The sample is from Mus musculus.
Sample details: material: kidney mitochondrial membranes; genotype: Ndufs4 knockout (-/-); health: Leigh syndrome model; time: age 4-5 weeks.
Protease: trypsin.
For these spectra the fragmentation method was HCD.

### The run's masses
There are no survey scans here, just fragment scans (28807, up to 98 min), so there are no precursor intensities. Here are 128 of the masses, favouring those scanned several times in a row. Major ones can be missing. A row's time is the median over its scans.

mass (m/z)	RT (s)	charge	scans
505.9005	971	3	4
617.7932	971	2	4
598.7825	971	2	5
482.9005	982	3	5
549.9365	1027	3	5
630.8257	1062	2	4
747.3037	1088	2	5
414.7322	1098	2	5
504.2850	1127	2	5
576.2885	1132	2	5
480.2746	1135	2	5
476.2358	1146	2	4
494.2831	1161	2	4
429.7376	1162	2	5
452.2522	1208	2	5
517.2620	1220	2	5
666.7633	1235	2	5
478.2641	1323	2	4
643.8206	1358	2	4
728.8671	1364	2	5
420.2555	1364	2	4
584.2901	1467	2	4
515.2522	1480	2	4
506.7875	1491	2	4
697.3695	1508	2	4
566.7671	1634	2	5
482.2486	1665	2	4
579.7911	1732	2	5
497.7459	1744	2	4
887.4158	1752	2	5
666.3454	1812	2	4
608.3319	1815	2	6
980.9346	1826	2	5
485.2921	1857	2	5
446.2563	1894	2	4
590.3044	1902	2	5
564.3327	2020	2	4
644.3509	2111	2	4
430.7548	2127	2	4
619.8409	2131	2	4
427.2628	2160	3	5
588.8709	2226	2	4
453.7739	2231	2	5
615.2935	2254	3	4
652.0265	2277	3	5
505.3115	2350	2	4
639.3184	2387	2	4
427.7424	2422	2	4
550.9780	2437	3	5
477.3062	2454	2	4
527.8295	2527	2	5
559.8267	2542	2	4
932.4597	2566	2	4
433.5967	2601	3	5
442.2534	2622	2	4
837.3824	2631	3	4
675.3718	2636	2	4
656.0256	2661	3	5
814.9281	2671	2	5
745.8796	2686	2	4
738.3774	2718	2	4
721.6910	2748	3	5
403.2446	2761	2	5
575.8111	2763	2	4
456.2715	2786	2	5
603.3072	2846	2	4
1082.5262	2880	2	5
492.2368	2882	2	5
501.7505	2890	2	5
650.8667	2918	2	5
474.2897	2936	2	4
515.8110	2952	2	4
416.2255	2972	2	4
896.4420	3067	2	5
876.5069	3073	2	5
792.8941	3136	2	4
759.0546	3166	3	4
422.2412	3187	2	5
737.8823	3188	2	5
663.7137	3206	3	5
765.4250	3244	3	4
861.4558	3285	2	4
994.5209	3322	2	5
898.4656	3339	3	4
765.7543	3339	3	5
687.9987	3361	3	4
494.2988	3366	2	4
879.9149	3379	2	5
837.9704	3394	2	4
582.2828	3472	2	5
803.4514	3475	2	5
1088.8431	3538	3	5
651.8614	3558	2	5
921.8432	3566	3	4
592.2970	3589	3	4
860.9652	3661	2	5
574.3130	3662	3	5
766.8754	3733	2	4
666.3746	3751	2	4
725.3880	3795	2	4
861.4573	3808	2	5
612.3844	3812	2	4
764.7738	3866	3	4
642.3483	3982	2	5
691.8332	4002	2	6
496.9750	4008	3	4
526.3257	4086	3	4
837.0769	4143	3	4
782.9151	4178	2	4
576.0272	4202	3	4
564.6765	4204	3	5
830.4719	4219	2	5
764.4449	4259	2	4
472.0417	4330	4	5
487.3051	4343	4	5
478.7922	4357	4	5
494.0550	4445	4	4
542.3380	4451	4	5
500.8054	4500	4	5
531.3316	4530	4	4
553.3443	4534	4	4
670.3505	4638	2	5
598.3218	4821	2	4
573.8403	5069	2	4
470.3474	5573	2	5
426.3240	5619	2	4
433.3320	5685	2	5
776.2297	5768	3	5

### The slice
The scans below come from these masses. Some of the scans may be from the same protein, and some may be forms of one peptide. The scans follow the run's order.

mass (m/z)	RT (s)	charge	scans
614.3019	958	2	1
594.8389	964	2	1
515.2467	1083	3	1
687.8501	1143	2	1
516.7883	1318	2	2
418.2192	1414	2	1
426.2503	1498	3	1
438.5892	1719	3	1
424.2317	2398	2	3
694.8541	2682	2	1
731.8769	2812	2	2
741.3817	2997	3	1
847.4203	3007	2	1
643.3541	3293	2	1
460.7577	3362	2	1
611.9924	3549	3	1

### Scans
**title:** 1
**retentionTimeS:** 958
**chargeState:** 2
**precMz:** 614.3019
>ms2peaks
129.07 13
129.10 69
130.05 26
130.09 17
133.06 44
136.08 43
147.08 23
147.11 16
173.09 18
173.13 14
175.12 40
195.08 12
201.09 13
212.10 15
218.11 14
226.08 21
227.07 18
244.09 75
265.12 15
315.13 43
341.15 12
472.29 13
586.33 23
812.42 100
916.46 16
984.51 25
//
Fragment annotation:
- y1, 175.12
- y4, 472.29
- y5, 586.33
- y7, 812.42
- y9, 984.51
- b2, 244.09
- b3, 315.13
- b2-18, 226.08
- b2-17, 227.07
- int. AT, 173.09
- int. NP, 212.10
- int. PEN, 341.15
Proposed peptide: DQATPENPTVR
Assignment confidence: firm, 99%
Other candidates: nothing close

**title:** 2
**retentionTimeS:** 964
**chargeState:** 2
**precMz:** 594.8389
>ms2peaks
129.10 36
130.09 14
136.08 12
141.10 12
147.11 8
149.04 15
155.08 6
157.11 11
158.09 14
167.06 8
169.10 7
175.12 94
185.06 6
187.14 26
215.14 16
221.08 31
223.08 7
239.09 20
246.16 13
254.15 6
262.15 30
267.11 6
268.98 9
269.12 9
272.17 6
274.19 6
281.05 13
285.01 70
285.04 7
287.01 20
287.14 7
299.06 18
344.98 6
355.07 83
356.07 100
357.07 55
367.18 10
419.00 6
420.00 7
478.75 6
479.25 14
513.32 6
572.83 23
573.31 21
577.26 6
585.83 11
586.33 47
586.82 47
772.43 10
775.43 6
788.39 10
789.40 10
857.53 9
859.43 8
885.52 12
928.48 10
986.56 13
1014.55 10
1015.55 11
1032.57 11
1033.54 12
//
Fragment annotation:
- y1, 175.12
- y7, 775.43
- y10, 1032.57
- b5, 513.32
- b8, 772.43
- b9, 885.52
- b10, 1014.55
- y1-18, 157.11
- y1-17, 158.09
- y2-17, 287.14
- y10-17, 1015.55
- a10, 986.56
- precursor-18(2+), 585.83
- precursor-17(2+), 586.33
Proposed peptide: RGTVVTGTLER
Assignment confidence: firm, 99%
Other candidates: nothing close

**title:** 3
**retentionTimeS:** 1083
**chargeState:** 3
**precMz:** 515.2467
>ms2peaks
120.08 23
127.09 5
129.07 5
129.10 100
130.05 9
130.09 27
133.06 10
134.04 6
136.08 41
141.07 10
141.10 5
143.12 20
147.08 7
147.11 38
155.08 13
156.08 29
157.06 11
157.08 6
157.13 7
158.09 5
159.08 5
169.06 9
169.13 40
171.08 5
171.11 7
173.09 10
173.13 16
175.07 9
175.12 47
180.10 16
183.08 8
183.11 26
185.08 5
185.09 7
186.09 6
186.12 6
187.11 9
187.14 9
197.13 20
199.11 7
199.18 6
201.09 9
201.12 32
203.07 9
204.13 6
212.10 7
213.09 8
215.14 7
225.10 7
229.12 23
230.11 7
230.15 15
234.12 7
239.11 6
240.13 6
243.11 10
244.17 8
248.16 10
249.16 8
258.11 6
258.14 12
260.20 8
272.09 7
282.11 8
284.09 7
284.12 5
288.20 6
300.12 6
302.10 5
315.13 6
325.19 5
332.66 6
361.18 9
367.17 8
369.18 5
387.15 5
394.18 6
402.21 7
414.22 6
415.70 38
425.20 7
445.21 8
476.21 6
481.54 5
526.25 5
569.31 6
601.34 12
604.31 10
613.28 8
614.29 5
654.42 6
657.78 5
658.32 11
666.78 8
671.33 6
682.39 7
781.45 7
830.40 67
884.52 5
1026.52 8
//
Fragment annotation:
- y1, 175.12
- y3, 361.18
- y4, 476.21
- y5, 604.31
- y7, 830.40
- y7(2+), 415.70
- y9, 1026.52
- y12(2+), 658.32
- b2, 229.12
- y1-17, 158.09
- b10-17(2+), 526.25
- a2, 201.12
- int. SDP-18, 282.11
- int. SDP, 300.12
- int. DAD, 302.10
- int. SSDP, 387.15
Proposed peptide: LDSSDPVPEKDADR
Assignment confidence: firm, 99%
Other candidates: nothing close

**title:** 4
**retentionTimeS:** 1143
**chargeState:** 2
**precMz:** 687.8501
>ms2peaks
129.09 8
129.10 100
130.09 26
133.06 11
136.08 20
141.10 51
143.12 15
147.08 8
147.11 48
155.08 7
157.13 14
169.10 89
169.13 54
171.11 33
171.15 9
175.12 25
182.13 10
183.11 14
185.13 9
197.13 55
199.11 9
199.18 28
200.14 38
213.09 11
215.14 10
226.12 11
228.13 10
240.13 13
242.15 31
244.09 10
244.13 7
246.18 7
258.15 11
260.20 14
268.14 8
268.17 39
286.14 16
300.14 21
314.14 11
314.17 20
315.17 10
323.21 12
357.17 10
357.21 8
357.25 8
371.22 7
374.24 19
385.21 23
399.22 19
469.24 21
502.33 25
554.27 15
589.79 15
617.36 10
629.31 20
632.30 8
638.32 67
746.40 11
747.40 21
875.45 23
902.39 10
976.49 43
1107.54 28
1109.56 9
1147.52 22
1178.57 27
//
Fragment annotation:
- y1, 147.11
- y2, 260.20
- y3, 374.24
- y4, 502.33
- y5, 617.36
- y6, 746.40
- y7, 875.45
- y8, 976.49
- y9, 1107.54
- y9(2+), 554.27
- y10, 1178.57
- y10(2+), 589.79
- y11(2+), 638.32
- b2, 197.13
- b3, 268.17
- y1-18, 129.10
- y1-17, 130.09
- y3-17, 357.21
- y11-18(2+), 629.31
- a2, 169.13
- int. PAM, 300.14
Proposed peptide: VPAMTEEDKNIK
Assignment confidence: firm, 99%
Other candidates: nothing close

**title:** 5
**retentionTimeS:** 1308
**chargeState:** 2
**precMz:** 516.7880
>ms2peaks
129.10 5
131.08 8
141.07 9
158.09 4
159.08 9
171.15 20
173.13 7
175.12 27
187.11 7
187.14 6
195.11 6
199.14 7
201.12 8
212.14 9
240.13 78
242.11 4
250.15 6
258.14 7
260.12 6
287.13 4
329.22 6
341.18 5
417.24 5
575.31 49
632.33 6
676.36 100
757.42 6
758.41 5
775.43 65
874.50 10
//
Fragment annotation:
- y1, 175.12
- y3, 417.24
- y5, 575.31
- y6, 676.36
- y7, 775.43
- y8, 874.50
- b2, 159.08
- b3, 258.14
- y1-17, 158.09
- y2-17, 287.13
- y7-18, 757.42
- b2-18, 141.07
- b3-18, 240.13
- a2, 131.08
- int. VV-28, 171.15
- int. TV-28, 173.13
- int. VV, 199.14
- int. TV, 201.12
- int. TGT-18, 242.11
- int. TGT, 260.12
Proposed peptide: GTVVTGTLER
Assignment confidence: firm, 99%
Other candidates: nothing close

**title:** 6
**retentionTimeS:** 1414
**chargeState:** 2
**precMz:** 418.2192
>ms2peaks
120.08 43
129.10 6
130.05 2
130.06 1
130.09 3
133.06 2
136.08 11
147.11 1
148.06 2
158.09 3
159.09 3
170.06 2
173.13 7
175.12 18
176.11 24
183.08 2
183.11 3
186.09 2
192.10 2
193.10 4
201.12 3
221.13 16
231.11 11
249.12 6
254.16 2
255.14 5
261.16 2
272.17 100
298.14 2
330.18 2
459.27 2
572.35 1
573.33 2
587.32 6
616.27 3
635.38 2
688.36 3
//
Fragment annotation:
- y1, 175.12
- y2, 272.17
- y5, 587.32
- y6, 688.36
- b2, 249.12
- y1-17, 158.09
- y2-18, 254.16
- y2-17, 255.14
- b2-18, 231.11
- b3-18, 330.18
- a2, 221.13
- int. TV-28, 173.13
- int. TV-18, 183.11
- int. TV, 201.12
- Imm-F, 120.08
Proposed peptide: FTVTDPR
Assignment confidence: good, 90%
Other candidates: nothing close

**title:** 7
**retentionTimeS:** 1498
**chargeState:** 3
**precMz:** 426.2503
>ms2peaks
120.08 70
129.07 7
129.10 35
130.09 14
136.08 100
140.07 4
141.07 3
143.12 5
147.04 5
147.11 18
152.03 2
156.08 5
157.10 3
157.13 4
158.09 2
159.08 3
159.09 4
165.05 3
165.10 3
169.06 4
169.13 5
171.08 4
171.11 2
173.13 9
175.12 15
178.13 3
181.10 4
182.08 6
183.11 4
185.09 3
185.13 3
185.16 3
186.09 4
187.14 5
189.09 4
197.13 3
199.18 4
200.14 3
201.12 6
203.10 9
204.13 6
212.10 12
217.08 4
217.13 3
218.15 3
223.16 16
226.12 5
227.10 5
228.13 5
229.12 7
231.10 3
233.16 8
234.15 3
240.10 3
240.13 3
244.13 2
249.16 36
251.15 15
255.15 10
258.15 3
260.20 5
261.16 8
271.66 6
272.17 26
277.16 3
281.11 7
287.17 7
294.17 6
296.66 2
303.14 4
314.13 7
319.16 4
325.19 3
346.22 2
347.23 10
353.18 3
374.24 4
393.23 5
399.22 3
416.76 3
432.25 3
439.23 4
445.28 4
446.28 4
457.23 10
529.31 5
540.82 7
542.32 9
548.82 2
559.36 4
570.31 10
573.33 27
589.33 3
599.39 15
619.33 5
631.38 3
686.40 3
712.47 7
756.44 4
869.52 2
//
Fragment annotation:
- y1, 175.12
- y2, 272.17
- y4, 529.31
- y6, 756.44
- y7, 869.52
- y9(2+), 540.82
- y10(3+), 393.23
- b2, 197.13
- y1-17, 158.09
- y2-17, 255.15
- a2, 169.13
Proposed peptide: VPPNINIKEPR
Assignment confidence: fair, 80%
Other candidates: nothing close

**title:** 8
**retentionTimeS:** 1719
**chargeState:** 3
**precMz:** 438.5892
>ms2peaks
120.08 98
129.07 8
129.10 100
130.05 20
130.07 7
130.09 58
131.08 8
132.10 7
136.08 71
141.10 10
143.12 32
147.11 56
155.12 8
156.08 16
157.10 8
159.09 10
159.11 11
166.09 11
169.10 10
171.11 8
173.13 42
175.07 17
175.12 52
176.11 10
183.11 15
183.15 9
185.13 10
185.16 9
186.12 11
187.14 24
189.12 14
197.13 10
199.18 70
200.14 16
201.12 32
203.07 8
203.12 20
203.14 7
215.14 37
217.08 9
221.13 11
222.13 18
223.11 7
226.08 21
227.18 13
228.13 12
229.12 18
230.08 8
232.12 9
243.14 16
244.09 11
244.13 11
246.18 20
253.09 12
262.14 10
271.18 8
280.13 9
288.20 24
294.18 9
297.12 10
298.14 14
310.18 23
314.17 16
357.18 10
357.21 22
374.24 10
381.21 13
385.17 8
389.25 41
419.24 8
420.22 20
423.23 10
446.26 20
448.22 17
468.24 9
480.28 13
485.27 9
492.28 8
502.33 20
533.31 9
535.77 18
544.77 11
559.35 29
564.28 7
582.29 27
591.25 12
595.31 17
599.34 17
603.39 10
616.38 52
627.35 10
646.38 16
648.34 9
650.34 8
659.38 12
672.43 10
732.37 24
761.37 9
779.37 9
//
Fragment annotation:
- y1, 175.12
- y2, 288.20
- y3, 389.25
- y4, 502.33
- y5, 616.38
- b2, 244.13
- b3, 357.21
- b4, 485.27
- y2-17, 271.18
- y3-18(2+), 186.12
- b4-17, 468.24
- b5-17, 582.29
Proposed peptide: KDLQNVNITLR
Assignment confidence: firm, 99%
Other candidates: nothing close

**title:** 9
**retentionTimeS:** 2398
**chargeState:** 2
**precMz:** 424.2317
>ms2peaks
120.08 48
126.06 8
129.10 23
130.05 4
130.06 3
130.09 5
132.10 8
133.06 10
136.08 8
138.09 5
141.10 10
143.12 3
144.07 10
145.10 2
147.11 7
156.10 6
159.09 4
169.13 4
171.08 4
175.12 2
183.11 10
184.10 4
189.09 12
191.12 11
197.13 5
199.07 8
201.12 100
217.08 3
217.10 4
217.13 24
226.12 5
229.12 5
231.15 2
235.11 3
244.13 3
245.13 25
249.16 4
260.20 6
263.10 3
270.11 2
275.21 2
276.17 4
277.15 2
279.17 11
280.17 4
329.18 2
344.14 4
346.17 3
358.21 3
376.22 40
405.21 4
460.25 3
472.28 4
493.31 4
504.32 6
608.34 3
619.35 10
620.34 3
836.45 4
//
Fragment annotation:
- y1, 132.10
- y2, 279.17
- y3, 376.22
- y4, 504.32
- y5, 619.35
- b2, 229.12
- b3, 344.14
- y3-18, 358.21
- a2, 201.12
- int. PF-28, 217.13
- int. DK, 244.13
- int. PF, 245.13
- Imm-F, 120.08
Proposed peptide: DLDKPFL
Assignment confidence: good, 95%
Other candidates: nothing close

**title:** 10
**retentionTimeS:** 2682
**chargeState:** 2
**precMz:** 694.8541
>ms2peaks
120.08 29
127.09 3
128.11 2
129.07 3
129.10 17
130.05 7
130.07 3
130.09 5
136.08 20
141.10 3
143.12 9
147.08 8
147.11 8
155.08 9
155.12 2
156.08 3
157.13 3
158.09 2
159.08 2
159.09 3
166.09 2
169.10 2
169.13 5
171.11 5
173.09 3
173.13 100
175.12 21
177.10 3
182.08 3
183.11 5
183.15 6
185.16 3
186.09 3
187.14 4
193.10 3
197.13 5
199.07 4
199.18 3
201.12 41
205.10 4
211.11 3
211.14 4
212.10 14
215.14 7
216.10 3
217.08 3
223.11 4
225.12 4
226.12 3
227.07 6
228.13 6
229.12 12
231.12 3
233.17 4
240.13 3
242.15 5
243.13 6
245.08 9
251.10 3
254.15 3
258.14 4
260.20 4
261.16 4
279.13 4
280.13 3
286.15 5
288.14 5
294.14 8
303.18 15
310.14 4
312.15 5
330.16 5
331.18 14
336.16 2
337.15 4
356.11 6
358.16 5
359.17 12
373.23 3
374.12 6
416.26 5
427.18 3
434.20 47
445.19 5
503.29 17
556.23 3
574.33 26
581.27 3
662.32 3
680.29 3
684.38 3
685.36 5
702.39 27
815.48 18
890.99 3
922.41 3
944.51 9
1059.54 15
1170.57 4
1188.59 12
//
Fragment annotation:
- y1, 175.12
- y2, 303.18
- y3, 416.26
- y4, 503.29
- y5, 574.33
- y6, 702.39
- y7, 815.48
- y8, 944.51
- y9, 1059.54
- y10, 1188.59
- b2, 201.12
- b3, 330.16
- b4, 445.19
- y1-17, 158.09
- y2-17, 286.15
- y6-18, 684.38
- y6-17, 685.36
- y10-18, 1170.57
- b2-18, 183.11
- b3-18, 312.15
- b4-18, 427.18
- b5-18, 556.23
- a2, 173.13
- int. AS, 159.08
- int. LE-28, 215.14
- int. ED-28, 217.08
- int. LE-18, 225.12
- int. ED-18, 227.07
- int. LQ, 242.15
- int. LE, 243.13
- int. ED, 245.08
- int. EDE-18, 356.11
- int. LED, 358.16
- int. EDE, 374.12
Proposed peptide: SLEDELQASIQR
Assignment confidence: firm, 99%
Other candidates: nothing close

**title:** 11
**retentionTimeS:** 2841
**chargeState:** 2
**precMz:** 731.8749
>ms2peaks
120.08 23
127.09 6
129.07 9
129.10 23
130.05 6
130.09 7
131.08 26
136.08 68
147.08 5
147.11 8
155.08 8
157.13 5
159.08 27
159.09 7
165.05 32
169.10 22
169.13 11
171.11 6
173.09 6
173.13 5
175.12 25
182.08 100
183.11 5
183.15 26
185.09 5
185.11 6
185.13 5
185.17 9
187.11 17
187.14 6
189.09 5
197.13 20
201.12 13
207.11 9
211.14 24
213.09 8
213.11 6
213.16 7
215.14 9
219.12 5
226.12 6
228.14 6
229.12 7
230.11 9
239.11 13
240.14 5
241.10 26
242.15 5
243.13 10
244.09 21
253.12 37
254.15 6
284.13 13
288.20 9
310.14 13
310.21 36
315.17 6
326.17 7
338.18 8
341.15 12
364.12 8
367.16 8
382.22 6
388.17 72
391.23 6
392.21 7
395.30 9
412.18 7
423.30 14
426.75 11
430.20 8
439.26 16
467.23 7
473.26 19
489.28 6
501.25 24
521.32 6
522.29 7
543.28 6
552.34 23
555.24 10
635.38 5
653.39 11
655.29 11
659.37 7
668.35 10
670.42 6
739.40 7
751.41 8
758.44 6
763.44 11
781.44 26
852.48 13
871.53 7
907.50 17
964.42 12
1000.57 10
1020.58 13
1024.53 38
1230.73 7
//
Fragment annotation:
- y1, 175.12
- y2, 288.20
- y5, 659.37
- y6, 758.44
- y7, 871.53
- y8, 1000.57
- b3, 364.12
- a2, 189.09
Proposed peptide: SEM(+15.99)VELVELEIR
Assignment confidence: fair, 75%
Other candidates: nothing close

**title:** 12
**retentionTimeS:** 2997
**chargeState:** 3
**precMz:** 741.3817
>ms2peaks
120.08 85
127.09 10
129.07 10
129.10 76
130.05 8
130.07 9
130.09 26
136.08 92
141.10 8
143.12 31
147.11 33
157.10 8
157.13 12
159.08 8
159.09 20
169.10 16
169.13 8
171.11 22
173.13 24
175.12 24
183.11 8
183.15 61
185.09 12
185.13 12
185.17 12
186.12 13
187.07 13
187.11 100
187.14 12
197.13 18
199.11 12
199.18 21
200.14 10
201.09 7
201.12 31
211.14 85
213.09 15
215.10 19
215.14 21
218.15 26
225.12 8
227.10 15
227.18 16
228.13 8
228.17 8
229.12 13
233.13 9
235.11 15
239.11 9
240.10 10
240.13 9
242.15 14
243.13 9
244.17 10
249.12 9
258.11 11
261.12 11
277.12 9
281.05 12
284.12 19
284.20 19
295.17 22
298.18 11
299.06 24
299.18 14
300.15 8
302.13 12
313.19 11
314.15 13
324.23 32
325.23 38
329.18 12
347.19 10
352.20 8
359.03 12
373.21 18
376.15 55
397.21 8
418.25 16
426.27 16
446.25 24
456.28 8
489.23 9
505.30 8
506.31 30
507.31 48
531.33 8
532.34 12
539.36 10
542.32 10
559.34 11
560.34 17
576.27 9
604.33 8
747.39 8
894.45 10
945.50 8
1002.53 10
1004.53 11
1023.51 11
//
Fragment annotation:
- y1, 147.11
- y2, 218.15
- y3, 347.19
- y7, 747.39
- y8, 894.45
- y9, 1023.51
- y18(2+), 1004.53
- b2, 215.10
- b3, 302.13
- y1-18, 129.10
- y1-17, 130.09
- y2-18, 200.14
- y2-17, 201.12
- y3-18, 329.18
- b3-18, 284.12
- b4-18, 397.21
- a2, 187.11
- int. EAV, 300.15
- int. LTH, 352.20
- Imm-F, 120.08
Proposed peptide: DVSLTHLTFGKEFTEAVEAK
Assignment confidence: good, 90%
Other candidates: nothing close

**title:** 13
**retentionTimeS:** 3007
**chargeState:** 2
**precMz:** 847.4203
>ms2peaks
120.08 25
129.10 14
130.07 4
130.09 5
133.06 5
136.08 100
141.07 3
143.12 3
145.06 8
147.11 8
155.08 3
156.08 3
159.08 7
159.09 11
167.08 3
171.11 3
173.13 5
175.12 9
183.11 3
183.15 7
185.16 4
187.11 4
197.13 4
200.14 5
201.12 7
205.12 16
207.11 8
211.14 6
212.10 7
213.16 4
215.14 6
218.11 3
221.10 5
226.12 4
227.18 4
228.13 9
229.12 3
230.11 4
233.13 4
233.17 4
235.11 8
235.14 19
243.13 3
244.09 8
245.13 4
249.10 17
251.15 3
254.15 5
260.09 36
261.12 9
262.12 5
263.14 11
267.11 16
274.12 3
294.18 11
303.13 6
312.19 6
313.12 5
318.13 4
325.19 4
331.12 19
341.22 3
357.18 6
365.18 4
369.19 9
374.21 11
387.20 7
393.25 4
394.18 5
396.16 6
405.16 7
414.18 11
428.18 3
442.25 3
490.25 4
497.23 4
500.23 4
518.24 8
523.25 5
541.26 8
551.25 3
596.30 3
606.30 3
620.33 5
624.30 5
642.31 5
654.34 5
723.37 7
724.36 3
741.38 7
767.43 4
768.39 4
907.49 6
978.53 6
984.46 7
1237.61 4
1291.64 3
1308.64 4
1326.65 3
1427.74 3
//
Fragment annotation:
- y2, 205.12
- b2, 145.06
- b3, 260.09
- b4, 331.12
- b5, 428.18
- b6, 541.26
- b7, 642.31
- b8, 741.38
- b10, 984.46
- b14, 1326.65
- y2-18, 187.11
- b4-18, 313.12
- b6-18, 523.25
- b7-18, 624.30
- b8-18, 723.37
- b13-18, 1237.61
- b14-18, 1308.64
- a4, 303.13
- int. GTA-18, 212.10
- int. GTA, 230.11
- int. GDA, 244.09
- int. PLT-18, 294.18
- int. PLT, 312.19
- int. NEL, 357.18
- int. PLTVNE, 654.34
- Imm-Y, 136.08
Proposed peptide: SGDAPLTVNELGTAYVS
Assignment confidence: firm, 99%
Other candidates: nothing close

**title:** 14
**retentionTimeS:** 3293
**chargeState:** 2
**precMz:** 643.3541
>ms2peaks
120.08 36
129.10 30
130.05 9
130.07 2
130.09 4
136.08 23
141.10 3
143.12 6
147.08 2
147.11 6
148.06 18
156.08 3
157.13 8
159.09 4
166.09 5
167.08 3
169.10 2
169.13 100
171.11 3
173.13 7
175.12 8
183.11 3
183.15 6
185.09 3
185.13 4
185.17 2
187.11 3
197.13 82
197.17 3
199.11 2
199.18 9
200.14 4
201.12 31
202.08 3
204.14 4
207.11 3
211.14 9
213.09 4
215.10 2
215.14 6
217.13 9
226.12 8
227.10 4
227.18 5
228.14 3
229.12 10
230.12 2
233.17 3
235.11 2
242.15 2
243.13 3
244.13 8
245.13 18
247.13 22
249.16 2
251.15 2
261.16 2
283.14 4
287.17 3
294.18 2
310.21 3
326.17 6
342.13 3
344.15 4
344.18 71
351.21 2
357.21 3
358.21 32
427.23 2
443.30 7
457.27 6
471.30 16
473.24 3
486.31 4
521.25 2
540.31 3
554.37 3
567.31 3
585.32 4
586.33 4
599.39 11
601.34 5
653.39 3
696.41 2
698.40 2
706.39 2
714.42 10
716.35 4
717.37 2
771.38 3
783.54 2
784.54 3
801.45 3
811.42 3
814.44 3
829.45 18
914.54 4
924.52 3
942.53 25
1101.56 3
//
Fragment annotation:
- y1, 148.06
- y2, 247.13
- y3, 344.18
- y4, 457.27
- b2, 229.12
- b3, 344.15
- b7, 829.45
- b8, 942.53
- y1-18, 130.05
- y3-18, 326.17
- b8-18, 924.52
- a2, 201.12
- a7, 801.45
- a8, 914.54
- int. LPV, 310.21
- int. LDK, 357.21
- int. PFL, 358.21
- int. PFLL, 471.30
- int. KPFL, 486.31
- Imm-F, 120.08
Proposed peptide: DLDKPFLLPVE
Assignment confidence: firm, 99%
Other candidates: nothing close

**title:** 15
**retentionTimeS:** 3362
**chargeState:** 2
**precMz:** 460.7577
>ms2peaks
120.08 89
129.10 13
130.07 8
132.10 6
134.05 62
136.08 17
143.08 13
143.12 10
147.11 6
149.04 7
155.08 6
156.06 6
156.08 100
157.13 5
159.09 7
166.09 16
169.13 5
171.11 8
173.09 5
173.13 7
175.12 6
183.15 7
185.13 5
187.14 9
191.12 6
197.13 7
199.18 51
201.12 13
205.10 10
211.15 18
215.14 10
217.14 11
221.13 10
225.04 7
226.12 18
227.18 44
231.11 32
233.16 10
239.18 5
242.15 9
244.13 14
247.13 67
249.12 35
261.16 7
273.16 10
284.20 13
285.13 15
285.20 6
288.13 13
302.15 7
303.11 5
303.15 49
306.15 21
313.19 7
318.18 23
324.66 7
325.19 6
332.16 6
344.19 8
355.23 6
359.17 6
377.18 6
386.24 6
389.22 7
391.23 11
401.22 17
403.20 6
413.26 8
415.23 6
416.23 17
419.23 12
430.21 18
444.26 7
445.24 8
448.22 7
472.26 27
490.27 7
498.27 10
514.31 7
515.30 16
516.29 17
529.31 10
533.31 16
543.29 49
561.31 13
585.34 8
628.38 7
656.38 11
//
Fragment annotation:
- y1, 134.05
- y2, 247.13
- b2, 143.08
- b3, 244.13
- b5, 448.22
- b6, 561.31
- b3-18, 226.12
- b5-18, 430.21
- b6-18, 543.29
- b7-18, 656.38
- a6, 533.31
- int. GLI, 284.20
- int. TFG-18, 288.13
- int. TFG, 306.15
- int. FGL, 318.18
- int. ATFG, 377.18
- int. TFGL, 419.23
- Imm-F, 120.08
Proposed peptide: AATFGLILD
Assignment confidence: firm, 99%
Other candidates: nothing close

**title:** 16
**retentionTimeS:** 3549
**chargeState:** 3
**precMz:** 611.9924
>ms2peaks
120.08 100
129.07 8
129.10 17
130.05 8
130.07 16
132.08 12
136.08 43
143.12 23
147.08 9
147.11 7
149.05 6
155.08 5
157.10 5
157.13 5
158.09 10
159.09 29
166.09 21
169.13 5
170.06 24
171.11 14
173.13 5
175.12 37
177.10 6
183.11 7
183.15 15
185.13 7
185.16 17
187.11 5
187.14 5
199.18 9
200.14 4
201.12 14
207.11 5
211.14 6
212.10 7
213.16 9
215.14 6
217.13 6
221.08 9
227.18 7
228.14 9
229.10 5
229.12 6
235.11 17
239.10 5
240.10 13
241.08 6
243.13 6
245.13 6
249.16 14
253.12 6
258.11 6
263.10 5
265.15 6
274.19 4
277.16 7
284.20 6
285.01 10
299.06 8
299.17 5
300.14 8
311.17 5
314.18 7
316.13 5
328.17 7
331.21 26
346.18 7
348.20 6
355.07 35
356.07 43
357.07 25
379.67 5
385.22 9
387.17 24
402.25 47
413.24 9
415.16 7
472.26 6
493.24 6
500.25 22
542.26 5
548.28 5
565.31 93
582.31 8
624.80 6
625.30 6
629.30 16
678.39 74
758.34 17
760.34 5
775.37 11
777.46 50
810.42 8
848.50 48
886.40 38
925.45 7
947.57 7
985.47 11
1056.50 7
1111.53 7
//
Fragment annotation: none
Proposed peptide: unknown

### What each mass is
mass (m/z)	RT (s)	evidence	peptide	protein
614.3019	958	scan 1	DQATPENPTVR	Dnajc13
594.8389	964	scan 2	RGTVVTGTLER	Tufm
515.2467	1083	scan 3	LDSSDPVPEKDADR	Dnajc13
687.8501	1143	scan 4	VPAMTEEDKNIK	Tufm
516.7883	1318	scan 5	GTVVTGTLER	Tufm
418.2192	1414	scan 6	FTVTDPR	Sfxn1 (or a close relative)
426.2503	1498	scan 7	VPPNINIKEPR (uncertain)	Sfxn1, if the peptide is right
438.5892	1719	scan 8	KDLQNVNITLR	Phb1
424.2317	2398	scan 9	DLDKPFL	Tufm
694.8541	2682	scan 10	SLEDELQASIQR	Sfxn1
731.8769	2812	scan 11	SEM(+15.99)VELVELEIR (uncertain)	Tufm, if the peptide is right
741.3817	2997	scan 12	DVSLTHLTFGKEFTEAVEAK	Phb1
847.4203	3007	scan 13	SGDAPLTVNELGTAYVS	Sfxn1
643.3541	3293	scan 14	DLDKPFLLPVE	Tufm
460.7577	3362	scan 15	AATFGLILD	Phb1
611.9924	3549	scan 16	unlabelled	-

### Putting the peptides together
- Scans 1 and 3: 2 peptides of DnaJ heat shock protein family (Hsp40) member C13 (Dnajc13, D4AFX7). These scans cover residues 664-677 and 1601-1611 of its 2248 residues.
- Scans 2, 4, 5, 9 and 14: 5 peptides of Elongation factor Tu, mitochondrial (Tufm, Q8BFR5). These scans cover residues 253-263, 271-281 and 439-450 of its 452 residues. Scan 11 may belong here too.
- Scans 6, 10 and 13: 3 peptides of Sideroflexin-1 (Sfxn1, Q99JR1). These scans cover residues 29-35, 137-153 and 297-308 of its 322 residues. 1 of the peptides could also come from a close relative. Scan 7 may belong here too.
- Scans 8, 12 and 15: 3 peptides of Prohibitin 1 (Phb1, P67778). These scans cover residues 83-93 and 158-186 of its 272 residues.